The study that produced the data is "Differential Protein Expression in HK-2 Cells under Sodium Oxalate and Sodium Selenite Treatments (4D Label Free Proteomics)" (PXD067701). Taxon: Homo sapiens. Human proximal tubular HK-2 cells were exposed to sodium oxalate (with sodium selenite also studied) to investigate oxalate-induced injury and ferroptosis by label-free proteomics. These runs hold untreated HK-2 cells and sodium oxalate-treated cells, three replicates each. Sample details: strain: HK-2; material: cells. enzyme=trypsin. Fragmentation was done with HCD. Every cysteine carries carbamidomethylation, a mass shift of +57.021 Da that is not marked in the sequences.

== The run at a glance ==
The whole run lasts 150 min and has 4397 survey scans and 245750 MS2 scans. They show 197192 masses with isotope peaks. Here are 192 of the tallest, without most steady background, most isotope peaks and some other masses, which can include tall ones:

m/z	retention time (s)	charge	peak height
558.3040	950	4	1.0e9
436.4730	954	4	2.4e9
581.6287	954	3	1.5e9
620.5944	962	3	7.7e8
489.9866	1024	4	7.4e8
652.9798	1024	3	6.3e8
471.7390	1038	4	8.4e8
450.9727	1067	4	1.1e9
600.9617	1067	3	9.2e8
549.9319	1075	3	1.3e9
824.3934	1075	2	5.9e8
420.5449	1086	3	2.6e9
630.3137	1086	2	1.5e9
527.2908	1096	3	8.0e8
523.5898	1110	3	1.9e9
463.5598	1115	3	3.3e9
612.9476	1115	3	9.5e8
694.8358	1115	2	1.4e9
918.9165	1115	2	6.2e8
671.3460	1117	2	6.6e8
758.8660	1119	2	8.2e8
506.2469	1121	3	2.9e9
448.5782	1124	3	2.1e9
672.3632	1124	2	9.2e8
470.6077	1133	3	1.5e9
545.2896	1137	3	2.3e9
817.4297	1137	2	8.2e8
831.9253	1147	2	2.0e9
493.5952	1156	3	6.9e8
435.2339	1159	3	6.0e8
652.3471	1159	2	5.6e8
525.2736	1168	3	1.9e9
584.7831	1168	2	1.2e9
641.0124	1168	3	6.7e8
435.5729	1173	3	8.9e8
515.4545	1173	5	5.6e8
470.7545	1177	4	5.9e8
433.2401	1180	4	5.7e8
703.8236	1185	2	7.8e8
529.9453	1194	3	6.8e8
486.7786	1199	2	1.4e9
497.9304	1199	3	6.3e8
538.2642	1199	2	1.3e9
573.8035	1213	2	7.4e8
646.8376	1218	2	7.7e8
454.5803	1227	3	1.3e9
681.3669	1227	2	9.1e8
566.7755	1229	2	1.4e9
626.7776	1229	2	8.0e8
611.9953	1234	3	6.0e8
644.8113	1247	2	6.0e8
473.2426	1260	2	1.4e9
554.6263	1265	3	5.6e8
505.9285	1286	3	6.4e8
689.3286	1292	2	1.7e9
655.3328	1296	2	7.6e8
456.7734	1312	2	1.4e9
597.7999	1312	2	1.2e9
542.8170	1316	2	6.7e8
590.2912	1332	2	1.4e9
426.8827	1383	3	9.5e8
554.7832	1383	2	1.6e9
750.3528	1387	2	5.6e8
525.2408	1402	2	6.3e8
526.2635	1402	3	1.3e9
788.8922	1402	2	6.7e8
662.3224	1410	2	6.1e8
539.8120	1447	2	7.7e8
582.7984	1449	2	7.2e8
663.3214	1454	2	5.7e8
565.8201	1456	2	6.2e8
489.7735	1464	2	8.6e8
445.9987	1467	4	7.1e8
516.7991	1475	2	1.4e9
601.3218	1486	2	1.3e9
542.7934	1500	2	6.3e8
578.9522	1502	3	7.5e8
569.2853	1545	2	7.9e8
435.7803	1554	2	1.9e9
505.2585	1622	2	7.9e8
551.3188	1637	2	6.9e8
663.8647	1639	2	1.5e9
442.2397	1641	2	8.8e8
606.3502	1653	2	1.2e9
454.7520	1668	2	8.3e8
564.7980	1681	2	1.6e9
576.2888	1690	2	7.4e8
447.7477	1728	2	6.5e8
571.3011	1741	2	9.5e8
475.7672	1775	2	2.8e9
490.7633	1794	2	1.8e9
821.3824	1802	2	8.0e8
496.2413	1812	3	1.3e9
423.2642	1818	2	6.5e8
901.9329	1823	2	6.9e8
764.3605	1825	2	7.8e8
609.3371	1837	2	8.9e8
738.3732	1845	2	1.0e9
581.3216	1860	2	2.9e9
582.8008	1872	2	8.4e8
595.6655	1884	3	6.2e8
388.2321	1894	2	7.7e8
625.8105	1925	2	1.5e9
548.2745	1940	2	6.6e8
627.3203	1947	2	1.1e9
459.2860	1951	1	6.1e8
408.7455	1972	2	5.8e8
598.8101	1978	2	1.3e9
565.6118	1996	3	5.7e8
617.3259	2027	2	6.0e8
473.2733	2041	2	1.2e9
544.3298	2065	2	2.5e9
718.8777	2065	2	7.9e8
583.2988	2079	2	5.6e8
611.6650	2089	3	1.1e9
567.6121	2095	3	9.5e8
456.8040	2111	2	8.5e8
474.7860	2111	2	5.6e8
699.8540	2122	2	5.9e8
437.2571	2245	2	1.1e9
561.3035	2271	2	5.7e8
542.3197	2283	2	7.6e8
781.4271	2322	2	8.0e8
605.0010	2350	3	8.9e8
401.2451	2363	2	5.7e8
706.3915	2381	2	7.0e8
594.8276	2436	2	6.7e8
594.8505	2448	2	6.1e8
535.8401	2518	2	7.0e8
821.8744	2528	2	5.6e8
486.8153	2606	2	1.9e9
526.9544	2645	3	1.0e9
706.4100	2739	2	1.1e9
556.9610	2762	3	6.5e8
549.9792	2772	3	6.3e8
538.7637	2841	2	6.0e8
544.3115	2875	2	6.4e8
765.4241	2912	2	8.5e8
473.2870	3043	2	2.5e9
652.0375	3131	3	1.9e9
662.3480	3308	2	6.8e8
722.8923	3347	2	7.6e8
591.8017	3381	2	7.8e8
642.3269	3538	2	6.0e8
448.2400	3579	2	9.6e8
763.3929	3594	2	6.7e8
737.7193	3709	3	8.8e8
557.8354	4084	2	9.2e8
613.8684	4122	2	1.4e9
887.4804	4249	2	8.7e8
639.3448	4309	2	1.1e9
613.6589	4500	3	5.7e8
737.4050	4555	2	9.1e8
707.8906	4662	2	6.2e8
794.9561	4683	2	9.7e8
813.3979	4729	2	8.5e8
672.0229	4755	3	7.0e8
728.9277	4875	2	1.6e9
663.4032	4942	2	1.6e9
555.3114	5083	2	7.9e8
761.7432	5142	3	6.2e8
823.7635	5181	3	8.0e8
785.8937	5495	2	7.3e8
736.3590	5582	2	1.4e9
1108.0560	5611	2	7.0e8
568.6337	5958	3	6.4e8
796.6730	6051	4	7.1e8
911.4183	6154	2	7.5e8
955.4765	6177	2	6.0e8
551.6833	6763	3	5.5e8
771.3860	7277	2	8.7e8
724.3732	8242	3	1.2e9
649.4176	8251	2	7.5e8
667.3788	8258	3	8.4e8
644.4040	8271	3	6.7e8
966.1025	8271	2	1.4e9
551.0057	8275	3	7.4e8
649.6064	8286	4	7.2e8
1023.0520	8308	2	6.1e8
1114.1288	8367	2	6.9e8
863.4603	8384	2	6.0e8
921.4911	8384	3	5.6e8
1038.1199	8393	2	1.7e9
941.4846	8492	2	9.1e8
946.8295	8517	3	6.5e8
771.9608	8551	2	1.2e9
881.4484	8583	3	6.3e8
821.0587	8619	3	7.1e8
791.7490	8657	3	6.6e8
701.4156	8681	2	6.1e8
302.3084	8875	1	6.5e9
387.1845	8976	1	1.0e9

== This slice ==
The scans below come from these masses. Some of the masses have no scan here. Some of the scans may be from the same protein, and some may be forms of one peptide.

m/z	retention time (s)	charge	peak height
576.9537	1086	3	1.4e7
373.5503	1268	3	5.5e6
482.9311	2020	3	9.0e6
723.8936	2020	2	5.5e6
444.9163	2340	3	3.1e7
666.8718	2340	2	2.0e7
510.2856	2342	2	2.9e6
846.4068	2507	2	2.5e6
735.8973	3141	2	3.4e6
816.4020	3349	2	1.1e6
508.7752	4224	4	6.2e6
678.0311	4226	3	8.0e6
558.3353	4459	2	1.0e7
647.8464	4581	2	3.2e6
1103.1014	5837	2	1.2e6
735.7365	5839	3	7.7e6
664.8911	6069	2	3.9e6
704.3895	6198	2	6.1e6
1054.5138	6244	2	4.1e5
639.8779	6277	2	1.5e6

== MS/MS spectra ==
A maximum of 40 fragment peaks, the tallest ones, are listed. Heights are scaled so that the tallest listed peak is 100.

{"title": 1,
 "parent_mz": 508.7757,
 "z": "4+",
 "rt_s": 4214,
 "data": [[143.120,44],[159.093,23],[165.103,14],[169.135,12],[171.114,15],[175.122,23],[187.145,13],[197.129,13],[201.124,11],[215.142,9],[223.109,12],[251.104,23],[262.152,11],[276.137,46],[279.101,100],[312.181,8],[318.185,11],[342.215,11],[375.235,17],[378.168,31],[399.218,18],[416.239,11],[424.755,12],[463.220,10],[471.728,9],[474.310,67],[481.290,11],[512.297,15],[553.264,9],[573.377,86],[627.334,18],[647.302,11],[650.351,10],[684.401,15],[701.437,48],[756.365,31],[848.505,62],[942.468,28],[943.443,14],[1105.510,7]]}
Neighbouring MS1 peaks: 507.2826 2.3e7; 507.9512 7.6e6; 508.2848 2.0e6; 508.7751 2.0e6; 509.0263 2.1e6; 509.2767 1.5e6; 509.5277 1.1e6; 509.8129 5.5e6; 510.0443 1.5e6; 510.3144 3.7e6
Best match: TKPVVTLTSYWEDISHR
How sure: confident
Not ruled out: n/a
Protein: Myoferlin (MYOF, Q9NZM1)
Fragment ions: 159.093: immonium W; 175.122: y_1; 312.181: y_2; 399.218: y_3; 463.220: y_7-NH3 2+; 471.728: y_7 2+; 512.297: y_4; 553.264: y_8 2+; 627.334: y_5; 647.302: y_10 2+; 756.365: y_6; 942.468: y_7; 1105.510: y_8

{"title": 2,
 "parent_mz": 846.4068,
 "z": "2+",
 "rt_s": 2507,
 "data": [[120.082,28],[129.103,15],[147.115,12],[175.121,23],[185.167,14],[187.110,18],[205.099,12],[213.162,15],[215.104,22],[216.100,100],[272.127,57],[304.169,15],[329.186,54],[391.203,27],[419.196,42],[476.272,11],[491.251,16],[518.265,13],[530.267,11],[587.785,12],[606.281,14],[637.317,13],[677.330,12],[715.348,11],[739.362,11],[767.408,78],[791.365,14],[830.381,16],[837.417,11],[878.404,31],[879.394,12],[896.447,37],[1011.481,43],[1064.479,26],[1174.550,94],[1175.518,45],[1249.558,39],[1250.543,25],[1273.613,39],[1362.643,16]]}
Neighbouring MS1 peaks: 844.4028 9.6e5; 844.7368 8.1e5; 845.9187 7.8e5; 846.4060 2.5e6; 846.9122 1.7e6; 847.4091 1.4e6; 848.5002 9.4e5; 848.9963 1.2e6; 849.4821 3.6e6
Best match: DVGFVYDEPGHAVMR
How sure: confident
Not ruled out: n/a
Protein: Myoferlin (MYOF, Q9NZM1)
Fragment ions: 120.082: immonium F; 175.121: y_1; 187.110: a_2; 205.099: internal GF; 215.104: b_2; 272.127: b_3; 304.169: internal VGF; 391.203: a_4; 419.196: b_4; 476.272: y_4; 518.265: b_5; 587.785: y_10 2+; 637.317: y_11 2+; 739.362: y_13 2+; 767.408: y_7; 896.447: y_8; 1011.481: y_9; 1174.550: y_10; 1273.613: y_11

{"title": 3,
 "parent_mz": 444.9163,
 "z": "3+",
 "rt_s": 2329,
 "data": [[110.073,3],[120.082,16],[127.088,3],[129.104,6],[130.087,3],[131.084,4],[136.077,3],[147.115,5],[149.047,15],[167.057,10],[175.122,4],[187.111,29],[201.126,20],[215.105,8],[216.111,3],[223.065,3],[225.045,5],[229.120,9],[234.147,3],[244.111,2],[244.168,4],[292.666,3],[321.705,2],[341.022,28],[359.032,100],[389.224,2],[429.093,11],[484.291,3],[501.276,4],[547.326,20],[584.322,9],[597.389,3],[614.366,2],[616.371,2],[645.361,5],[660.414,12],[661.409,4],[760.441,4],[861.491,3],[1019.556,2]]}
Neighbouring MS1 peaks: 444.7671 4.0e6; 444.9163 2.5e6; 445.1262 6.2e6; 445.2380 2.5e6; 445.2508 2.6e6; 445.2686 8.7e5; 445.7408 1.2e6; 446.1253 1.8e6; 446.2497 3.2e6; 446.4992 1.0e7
Best match: DVVGTTYLHLSK
How sure: confident
Not ruled out: n/a
Protein: Myoferlin (MYOF, Q9NZM1)
Fragment ions: 110.073: immonium H; 129.104: y_1-H2O; 130.087: y_1-NH3; 136.077: immonium Y; 147.115: y_1; 187.111: a_2; 215.105: b_2; 234.147: y_2; 484.291: y_4; 501.276: y_9-H2O 2+; 760.441: y_6; 861.491: y_7; 1019.556: y_9

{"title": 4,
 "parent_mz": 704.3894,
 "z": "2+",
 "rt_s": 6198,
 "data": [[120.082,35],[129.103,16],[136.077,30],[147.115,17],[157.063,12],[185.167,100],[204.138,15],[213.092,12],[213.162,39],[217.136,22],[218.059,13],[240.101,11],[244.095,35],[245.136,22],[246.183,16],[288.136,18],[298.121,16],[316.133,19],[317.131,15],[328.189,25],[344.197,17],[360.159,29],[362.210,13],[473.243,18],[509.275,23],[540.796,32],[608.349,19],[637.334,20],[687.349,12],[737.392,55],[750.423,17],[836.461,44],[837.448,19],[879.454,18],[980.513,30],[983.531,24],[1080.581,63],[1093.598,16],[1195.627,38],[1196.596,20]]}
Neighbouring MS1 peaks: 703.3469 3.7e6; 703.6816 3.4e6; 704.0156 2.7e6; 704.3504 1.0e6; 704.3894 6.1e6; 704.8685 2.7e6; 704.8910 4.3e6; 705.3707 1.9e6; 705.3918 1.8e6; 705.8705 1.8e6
Best match: LVDPFVEVSFAGK
How sure: confident
Not ruled out: n/a
Protein: Myoferlin (MYOF, Q9NZM1) (or a close relative)
Fragment ions: 120.082: immonium F; 129.103: y_1-H2O; 147.115: y_1; 185.167: a_2; 204.138: y_2; 213.162: b_2; 328.189: b_3; 360.159: internal DPF; 473.243: internal PFVE; 509.275: y_5; 540.796: y_10 2+; 608.349: y_6; 737.392: y_7; 836.461: y_8; 983.531: y_9; 1080.581: y_10

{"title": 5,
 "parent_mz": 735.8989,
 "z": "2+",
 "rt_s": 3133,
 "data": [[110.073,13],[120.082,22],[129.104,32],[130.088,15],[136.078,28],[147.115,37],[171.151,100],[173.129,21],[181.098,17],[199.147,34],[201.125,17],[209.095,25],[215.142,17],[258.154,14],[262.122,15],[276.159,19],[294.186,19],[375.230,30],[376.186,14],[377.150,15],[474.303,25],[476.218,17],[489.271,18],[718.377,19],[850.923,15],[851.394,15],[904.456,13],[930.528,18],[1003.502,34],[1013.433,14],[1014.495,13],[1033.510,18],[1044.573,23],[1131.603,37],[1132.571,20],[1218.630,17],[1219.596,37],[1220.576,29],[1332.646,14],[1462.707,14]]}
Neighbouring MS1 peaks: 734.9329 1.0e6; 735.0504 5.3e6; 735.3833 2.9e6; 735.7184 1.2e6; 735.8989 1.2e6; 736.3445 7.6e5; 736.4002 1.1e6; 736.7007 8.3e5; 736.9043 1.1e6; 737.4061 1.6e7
Best match: EPISNDDLLVVEK
How sure: confident
Not ruled out: n/a
Protein: Myoferlin (MYOF, Q9NZM1)
Fragment ions: 129.104: y_1-H2O; 130.088: y_1-NH3; 147.115: y_1; 209.095: b_2-H2O; 276.159: y_2; 375.230: y_3; 474.303: y_4; 930.528: y_8; 1044.573: y_9; 1131.603: y_10

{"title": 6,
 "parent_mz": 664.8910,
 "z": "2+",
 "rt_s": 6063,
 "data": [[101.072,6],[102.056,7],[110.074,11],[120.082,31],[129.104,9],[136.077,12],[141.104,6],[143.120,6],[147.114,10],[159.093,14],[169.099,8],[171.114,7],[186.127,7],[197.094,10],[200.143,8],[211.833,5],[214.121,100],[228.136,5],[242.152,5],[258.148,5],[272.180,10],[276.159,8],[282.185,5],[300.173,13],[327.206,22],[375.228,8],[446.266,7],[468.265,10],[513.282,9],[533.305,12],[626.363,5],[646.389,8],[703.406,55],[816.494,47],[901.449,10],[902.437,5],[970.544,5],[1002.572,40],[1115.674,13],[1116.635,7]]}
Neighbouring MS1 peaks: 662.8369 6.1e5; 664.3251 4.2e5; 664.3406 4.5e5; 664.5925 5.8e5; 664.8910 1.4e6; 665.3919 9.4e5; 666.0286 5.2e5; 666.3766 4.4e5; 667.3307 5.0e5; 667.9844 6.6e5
Best match: VNIWLGLSAVEK
How sure: confident
Not ruled out: n/a
Protein: Myoferlin (MYOF, Q9NZM1)
Fragment ions: 102.056: immonium E; 129.104: y_1-H2O; 143.120: internal LG-CO; 147.114: y_1; 159.093: immonium W; 171.114: internal LG; 186.127: a_2; 197.094: b_2-NH3; 200.143: internal NI-CO; 214.121: b_2; 228.136: internal NI; 258.148: y_2-H2O; 272.180: internal IW-CO; 276.159: y_2; 300.173: internal IW; 327.206: b_3; 375.228: y_3; 446.266: y_4; 513.282: b_4; 646.389: y_6; 703.406: y_7; 816.494: y_8; 1002.572: y_9

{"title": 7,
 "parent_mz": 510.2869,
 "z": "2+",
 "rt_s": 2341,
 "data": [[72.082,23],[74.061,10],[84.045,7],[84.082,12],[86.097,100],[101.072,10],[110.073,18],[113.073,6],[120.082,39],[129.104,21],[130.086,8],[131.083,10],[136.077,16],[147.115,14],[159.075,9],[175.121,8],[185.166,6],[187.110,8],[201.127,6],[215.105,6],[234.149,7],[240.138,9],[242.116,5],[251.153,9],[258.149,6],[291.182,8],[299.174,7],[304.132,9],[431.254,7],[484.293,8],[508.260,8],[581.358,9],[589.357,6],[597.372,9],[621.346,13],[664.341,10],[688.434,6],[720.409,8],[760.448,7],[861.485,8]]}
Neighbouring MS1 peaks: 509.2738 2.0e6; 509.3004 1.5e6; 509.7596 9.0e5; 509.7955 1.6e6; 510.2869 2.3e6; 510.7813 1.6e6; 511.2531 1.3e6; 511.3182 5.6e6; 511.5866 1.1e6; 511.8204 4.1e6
Against scan 3, this peptide measures about 313.17 Da lighter. The two peak together, so the shorter may have broken off the longer in the ion source. Shared peaks include scan 3's y_1, y_2, y_4, y_6 and y_7.
Best match: GTTYLHLSK
How sure: confident
Not ruled out: n/a
Protein: Myoferlin (MYOF, Q9NZM1)
Fragment ions: 74.061: immonium T; 84.082: immonium K-NH3; 86.097: immonium L/I; 110.073: immonium H; 129.104: y_1-H2O; 130.086: y_1-NH3; 131.083: a_2; 136.077: immonium Y; 147.115: y_1; 159.075: b_2; 201.127: internal LS; 234.149: y_2; 242.116: b_3-H2O; 251.153: internal LH; 431.254: y_7 2+; 484.293: y_4; 597.372: y_5; 760.448: y_6; 861.485: y_7

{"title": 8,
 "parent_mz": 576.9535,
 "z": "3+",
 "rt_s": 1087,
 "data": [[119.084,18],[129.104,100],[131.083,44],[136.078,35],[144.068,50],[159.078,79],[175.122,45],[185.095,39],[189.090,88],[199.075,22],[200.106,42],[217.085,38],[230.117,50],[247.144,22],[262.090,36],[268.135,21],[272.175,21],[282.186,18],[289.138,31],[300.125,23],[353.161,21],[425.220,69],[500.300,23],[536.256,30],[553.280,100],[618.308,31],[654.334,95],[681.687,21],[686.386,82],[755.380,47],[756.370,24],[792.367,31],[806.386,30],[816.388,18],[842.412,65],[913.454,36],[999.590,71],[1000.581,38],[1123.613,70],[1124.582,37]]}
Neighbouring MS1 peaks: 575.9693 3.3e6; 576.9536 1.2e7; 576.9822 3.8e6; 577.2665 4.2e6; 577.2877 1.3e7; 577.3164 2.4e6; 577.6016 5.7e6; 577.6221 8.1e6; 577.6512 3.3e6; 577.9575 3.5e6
Best match: DTTCKPLASTTQYSR
How sure: confident
Not ruled out: n/a
Protein: Myoferlin (MYOF, Q9NZM1)
Fragment ions: 136.078: immonium Y; 175.122: y_1; 189.090: a_2; 199.075: b_2-H2O; 217.085: b_2; 268.135: y_4-H2O 2+; 282.186: internal PLA; 300.125: b_3-H2O; 425.220: y_3; 536.256: y_4-NH3; 553.280: y_4; 654.334: y_5; 755.380: y_6; 842.412: y_7; 913.454: y_8

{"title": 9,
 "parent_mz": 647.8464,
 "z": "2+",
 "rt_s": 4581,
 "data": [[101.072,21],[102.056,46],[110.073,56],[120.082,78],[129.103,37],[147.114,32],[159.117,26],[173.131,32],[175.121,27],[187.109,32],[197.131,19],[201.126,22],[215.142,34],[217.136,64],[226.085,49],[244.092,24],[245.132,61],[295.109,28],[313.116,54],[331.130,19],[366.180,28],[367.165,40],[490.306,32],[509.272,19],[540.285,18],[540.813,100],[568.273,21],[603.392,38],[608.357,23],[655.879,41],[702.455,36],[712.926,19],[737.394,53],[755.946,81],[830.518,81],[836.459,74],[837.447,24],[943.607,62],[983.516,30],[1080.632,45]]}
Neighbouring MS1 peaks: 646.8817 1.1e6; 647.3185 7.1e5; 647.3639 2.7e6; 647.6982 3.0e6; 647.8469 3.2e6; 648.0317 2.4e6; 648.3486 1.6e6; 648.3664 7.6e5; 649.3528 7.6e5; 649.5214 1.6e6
Against scan 4, the neutral mass is about 113.09 Da lighter. The peaks in common include that scan's y_1, y_5, y_6, y_7, y_8 and y_9.
Best match: VDPFVEVSFAGK
How sure: fairly confident
Not ruled out: n/a
Protein: Myoferlin (MYOF, Q9NZM1) (or a close relative)
Fragment ions: 102.056: immonium E; 120.082: immonium F; 129.103: y_1-H2O; 147.114: y_1; 187.109: a_2; 509.272: y_5; 540.285: b_5-H2O; 608.357: y_6; 737.394: y_7; 836.459: y_8; 983.516: y_9

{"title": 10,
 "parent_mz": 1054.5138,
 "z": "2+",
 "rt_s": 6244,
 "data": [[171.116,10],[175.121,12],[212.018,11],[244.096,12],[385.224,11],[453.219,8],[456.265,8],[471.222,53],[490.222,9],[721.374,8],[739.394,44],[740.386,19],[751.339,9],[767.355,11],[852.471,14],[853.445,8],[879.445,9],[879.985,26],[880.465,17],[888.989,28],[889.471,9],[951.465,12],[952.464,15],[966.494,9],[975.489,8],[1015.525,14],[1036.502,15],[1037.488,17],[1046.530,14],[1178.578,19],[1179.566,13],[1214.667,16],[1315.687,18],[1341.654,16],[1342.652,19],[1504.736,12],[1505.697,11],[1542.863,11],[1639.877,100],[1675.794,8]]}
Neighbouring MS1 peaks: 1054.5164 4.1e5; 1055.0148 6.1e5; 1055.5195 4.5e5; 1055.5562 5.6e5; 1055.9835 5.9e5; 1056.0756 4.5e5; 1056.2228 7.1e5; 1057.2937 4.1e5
Best match: AVFDGNYYYYLPWAHTK
How sure: confident
Not ruled out: n/a
Protein: Myoferlin (MYOF, Q9NZM1)
Fragment ions: 171.116: b_2; 385.224: y_3; 456.265: y_4; 490.222: b_5; 721.374: y_6-H2O; 739.394: y_6; 852.471: y_7; 1015.525: y_8; 1178.578: y_9; 1341.654: y_10; 1342.652: y_10 M+1; 1504.736: y_11; 1675.794: y_13

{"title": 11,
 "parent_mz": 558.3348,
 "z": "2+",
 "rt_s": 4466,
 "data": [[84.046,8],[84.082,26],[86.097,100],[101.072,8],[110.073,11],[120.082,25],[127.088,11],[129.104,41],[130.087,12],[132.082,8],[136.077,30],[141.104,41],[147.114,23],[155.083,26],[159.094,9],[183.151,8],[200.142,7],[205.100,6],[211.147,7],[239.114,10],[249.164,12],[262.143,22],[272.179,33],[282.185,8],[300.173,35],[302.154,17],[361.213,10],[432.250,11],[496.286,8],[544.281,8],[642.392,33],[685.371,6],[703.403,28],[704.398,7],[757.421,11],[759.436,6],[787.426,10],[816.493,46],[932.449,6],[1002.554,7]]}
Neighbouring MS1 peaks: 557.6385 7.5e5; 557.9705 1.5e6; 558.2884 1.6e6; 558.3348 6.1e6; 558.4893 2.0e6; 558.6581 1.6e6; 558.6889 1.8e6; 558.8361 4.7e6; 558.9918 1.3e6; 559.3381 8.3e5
Compared with scan 6, the neutral mass is about 213.11 Da lighter. The peaks in common include scan 6's y_1, y_7 and y_8. Shifted by that mass: scan 6's b_4 to 300.173 (b_2 here).
Best match: IWLGLSAVEK
How sure: fairly confident
Not ruled out: n/a
Protein: Myoferlin (MYOF, Q9NZM1)
Fragment ions: 84.046: immonium E-H2O; 84.082: immonium K-NH3; 86.097: immonium L/I; 129.104: y_1-H2O; 130.087: y_1-NH3; 147.114: y_1; 159.094: immonium W; 272.179: a_2; 300.173: b_2; 703.403: y_7; 816.493: y_8

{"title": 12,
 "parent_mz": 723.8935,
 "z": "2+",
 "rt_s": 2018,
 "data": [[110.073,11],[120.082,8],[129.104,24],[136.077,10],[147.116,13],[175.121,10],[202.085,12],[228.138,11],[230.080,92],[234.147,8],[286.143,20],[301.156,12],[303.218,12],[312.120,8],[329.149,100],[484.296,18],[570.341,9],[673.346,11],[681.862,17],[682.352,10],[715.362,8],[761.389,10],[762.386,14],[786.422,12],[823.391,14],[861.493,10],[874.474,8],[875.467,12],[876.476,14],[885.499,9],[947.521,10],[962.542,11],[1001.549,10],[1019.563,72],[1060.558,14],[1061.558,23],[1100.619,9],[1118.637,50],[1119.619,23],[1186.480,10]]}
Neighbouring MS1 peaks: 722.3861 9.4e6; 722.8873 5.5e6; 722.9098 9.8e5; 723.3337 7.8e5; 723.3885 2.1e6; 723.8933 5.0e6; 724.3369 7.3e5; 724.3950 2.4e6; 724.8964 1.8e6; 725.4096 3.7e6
Against scan 3, the neutral mass is about 114.05 Da heavier. Shared peaks include that scan's y_1, y_2, y_4, y_7 and y_9. Moved by the same mass: scan 3's b_2 to 329.149 (b_3 here).
Best match: NDVVGTTYLHLSK
How sure: confident
Not ruled out: n/a
Protein: Myoferlin (MYOF, Q9NZM1)
Fragment ions: 110.073: immonium H; 129.104: y_1-H2O; 136.077: immonium Y; 147.116: y_1; 202.085: a_2; 230.080: b_2; 234.147: y_2; 301.156: a_3; 312.120: b_3-NH3; 329.149: b_3; 484.296: y_4; 861.493: y_7; 962.542: y_8; 1001.549: y_9-H2O; 1019.563: y_9; 1100.619: y_10-H2O; 1118.637: y_10

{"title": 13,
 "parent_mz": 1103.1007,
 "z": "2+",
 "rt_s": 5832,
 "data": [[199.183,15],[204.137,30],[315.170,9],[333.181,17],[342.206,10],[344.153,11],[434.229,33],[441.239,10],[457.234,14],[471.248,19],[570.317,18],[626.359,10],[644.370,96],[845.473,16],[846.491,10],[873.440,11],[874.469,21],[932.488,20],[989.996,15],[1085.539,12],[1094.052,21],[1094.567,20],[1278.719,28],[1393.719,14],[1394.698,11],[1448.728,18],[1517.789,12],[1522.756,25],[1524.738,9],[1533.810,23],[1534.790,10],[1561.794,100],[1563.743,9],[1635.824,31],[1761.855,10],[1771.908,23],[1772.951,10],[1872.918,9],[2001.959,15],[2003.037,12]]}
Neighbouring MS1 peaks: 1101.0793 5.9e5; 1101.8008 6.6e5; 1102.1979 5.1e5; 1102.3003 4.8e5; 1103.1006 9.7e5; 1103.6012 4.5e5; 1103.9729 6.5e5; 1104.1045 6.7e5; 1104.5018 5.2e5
Best match: LIDEVIEDTRYTLPLTEGK
How sure: confident
Not ruled out: n/a
Protein: Myoferlin (MYOF, Q9NZM1)
Fragment ions: 199.183: a_2; 204.137: y_2; 315.170: y_3-H2O; 333.181: y_3; 342.206: b_3; 434.229: y_4; 441.239: internal PLTE; 457.234: internal IDEV; 471.248: b_4; 570.317: b_5; 626.359: y_6-H2O; 644.370: y_6; 932.488: y_16 2+; 989.996: y_17 2+; 1094.567: precursor-NH3 2+; 1278.719: y_11; 1393.719: y_12; 1448.728: b_12; 1522.756: y_13; 1561.794: b_13

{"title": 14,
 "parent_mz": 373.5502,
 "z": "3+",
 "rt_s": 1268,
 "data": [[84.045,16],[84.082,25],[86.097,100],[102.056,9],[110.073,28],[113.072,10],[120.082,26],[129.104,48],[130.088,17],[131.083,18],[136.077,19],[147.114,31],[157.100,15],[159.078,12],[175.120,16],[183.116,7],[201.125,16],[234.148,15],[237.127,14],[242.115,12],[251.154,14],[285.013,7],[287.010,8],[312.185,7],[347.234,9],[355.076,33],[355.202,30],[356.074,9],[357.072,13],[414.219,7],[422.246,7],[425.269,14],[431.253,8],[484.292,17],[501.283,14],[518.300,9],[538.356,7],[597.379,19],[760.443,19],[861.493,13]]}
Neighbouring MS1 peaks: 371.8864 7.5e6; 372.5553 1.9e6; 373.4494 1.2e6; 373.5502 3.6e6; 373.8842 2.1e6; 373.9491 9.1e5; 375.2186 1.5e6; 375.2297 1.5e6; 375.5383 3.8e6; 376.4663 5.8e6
Relative to scan 7, this peptide measures about 99.07 Da heavier. The peaks in common include scan 7's y_1, y_2, y_4, y_5, y_6, y_7 and y_7 2+.
Best match: VGTTYLHLSK
How sure: confident
Not ruled out: n/a
Protein: Myoferlin (MYOF, Q9NZM1)
Fragment ions: 84.082: immonium K-NH3; 86.097: immonium L/I; 110.073: immonium H; 129.104: a_2; 130.088: y_1-NH3; 131.083: internal GT-CO; 136.077: immonium Y; 147.114: y_1; 157.100: b_2; 159.078: internal GT; 183.116: internal LS-H2O; 201.125: internal LS; 234.148: y_2; 251.154: internal LH; 347.234: y_3; 414.219: internal YLH; 422.246: y_7-H2O 2+; 431.253: y_7 2+; 484.292: y_4; 501.283: y_9-H2O 2+; 597.379: y_5; 760.443: y_6; 861.493: y_7

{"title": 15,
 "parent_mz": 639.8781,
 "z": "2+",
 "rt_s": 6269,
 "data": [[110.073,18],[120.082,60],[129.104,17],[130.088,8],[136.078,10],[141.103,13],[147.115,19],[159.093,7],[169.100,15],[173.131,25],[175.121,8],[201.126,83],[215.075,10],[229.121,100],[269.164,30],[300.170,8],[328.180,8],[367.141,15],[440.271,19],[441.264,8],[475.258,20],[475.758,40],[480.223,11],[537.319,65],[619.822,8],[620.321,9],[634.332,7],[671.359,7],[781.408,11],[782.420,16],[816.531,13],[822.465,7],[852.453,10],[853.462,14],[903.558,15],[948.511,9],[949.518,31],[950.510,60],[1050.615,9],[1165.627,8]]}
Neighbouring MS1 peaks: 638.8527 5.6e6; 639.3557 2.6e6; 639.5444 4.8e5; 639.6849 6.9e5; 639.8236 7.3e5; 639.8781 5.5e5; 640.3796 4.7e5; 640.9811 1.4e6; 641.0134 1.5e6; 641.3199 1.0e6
Best match: LDFSSSLGIIVK
How sure: fairly confident
Not ruled out: n/a
Protein: Myoferlin (MYOF, Q9NZM1)
Fragment ions: 120.082: immonium F; 129.104: y_1-H2O; 130.088: y_1-NH3; 147.115: y_1; 201.126: a_2; 229.121: b_2; 816.531: y_8; 903.558: y_9; 1050.615: y_10; 1165.627: y_11

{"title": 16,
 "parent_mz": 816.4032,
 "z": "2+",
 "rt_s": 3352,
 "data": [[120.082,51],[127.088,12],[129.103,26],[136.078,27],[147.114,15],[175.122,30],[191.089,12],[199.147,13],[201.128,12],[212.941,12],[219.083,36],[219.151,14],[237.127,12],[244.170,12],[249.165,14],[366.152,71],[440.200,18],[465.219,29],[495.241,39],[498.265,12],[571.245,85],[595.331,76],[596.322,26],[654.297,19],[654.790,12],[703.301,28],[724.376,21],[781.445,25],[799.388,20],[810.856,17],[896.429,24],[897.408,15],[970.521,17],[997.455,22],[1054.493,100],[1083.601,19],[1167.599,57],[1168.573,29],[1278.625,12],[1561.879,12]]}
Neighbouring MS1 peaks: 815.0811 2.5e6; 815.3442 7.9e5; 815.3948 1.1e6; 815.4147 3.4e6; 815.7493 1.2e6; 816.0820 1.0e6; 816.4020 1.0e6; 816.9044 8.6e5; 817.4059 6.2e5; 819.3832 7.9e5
Best match: SMFVLGTGDEPPPER
How sure: confident
Not ruled out: n/a
Protein: Myoferlin (MYOF, Q9NZM1)
Fragment ions: 120.082: immonium F; 175.122: y_1; 191.089: a_2; 219.083: b_2; 366.152: b_3; 440.200: y_8-NH3 2+; 465.219: b_4; 498.265: y_4; 595.331: y_5; 724.376: y_6; 896.429: y_8; 997.455: y_9; 1054.493: y_10; 1167.599: y_11

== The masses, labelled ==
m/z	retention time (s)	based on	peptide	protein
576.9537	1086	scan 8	DTTCKPLASTTQYSR	MYOF
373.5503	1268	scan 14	VGTTYLHLSK	MYOF
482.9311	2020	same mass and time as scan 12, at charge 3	NDVVGTTYLHLSK	MYOF
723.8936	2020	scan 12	NDVVGTTYLHLSK	MYOF
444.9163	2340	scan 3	DVVGTTYLHLSK	MYOF
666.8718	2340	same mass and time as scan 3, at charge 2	DVVGTTYLHLSK	MYOF
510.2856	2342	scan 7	GTTYLHLSK	MYOF
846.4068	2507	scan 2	DVGFVYDEPGHAVMR	MYOF
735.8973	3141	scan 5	EPISNDDLLVVEK	MYOF
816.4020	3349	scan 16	SMFVLGTGDEPPPER	MYOF
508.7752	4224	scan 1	TKPVVTLTSYWEDISHR	MYOF
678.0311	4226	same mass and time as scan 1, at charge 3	TKPVVTLTSYWEDISHR	MYOF
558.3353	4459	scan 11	IWLGLSAVEK	MYOF
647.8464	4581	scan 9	VDPFVEVSFAGK	MYOF (or a close relative)
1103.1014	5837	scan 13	LIDEVIEDTRYTLPLTEGK	MYOF
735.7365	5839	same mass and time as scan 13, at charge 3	LIDEVIEDTRYTLPLTEGK	MYOF
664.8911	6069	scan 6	VNIWLGLSAVEK	MYOF
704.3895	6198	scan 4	LVDPFVEVSFAGK	MYOF (or a close relative)
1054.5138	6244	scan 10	AVFDGNYYYYLPWAHTK	MYOF
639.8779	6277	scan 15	LDFSSSLGIIVK	MYOF

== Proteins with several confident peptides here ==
- Scans 1, 2, 3, 4, 5, 6, 7, 8, 9, 10, 11, 12, 13, 14, 15 and 16: 16 peptides of Myoferlin (MYOF, Q9NZM1). These scans cover residues 59-70, 283-297, 319-333, 394-406, 451-463, 555-567, 607-653, 694-712 and 836-847 of its 2061 residues. 2 of the peptides could also come from a close relative.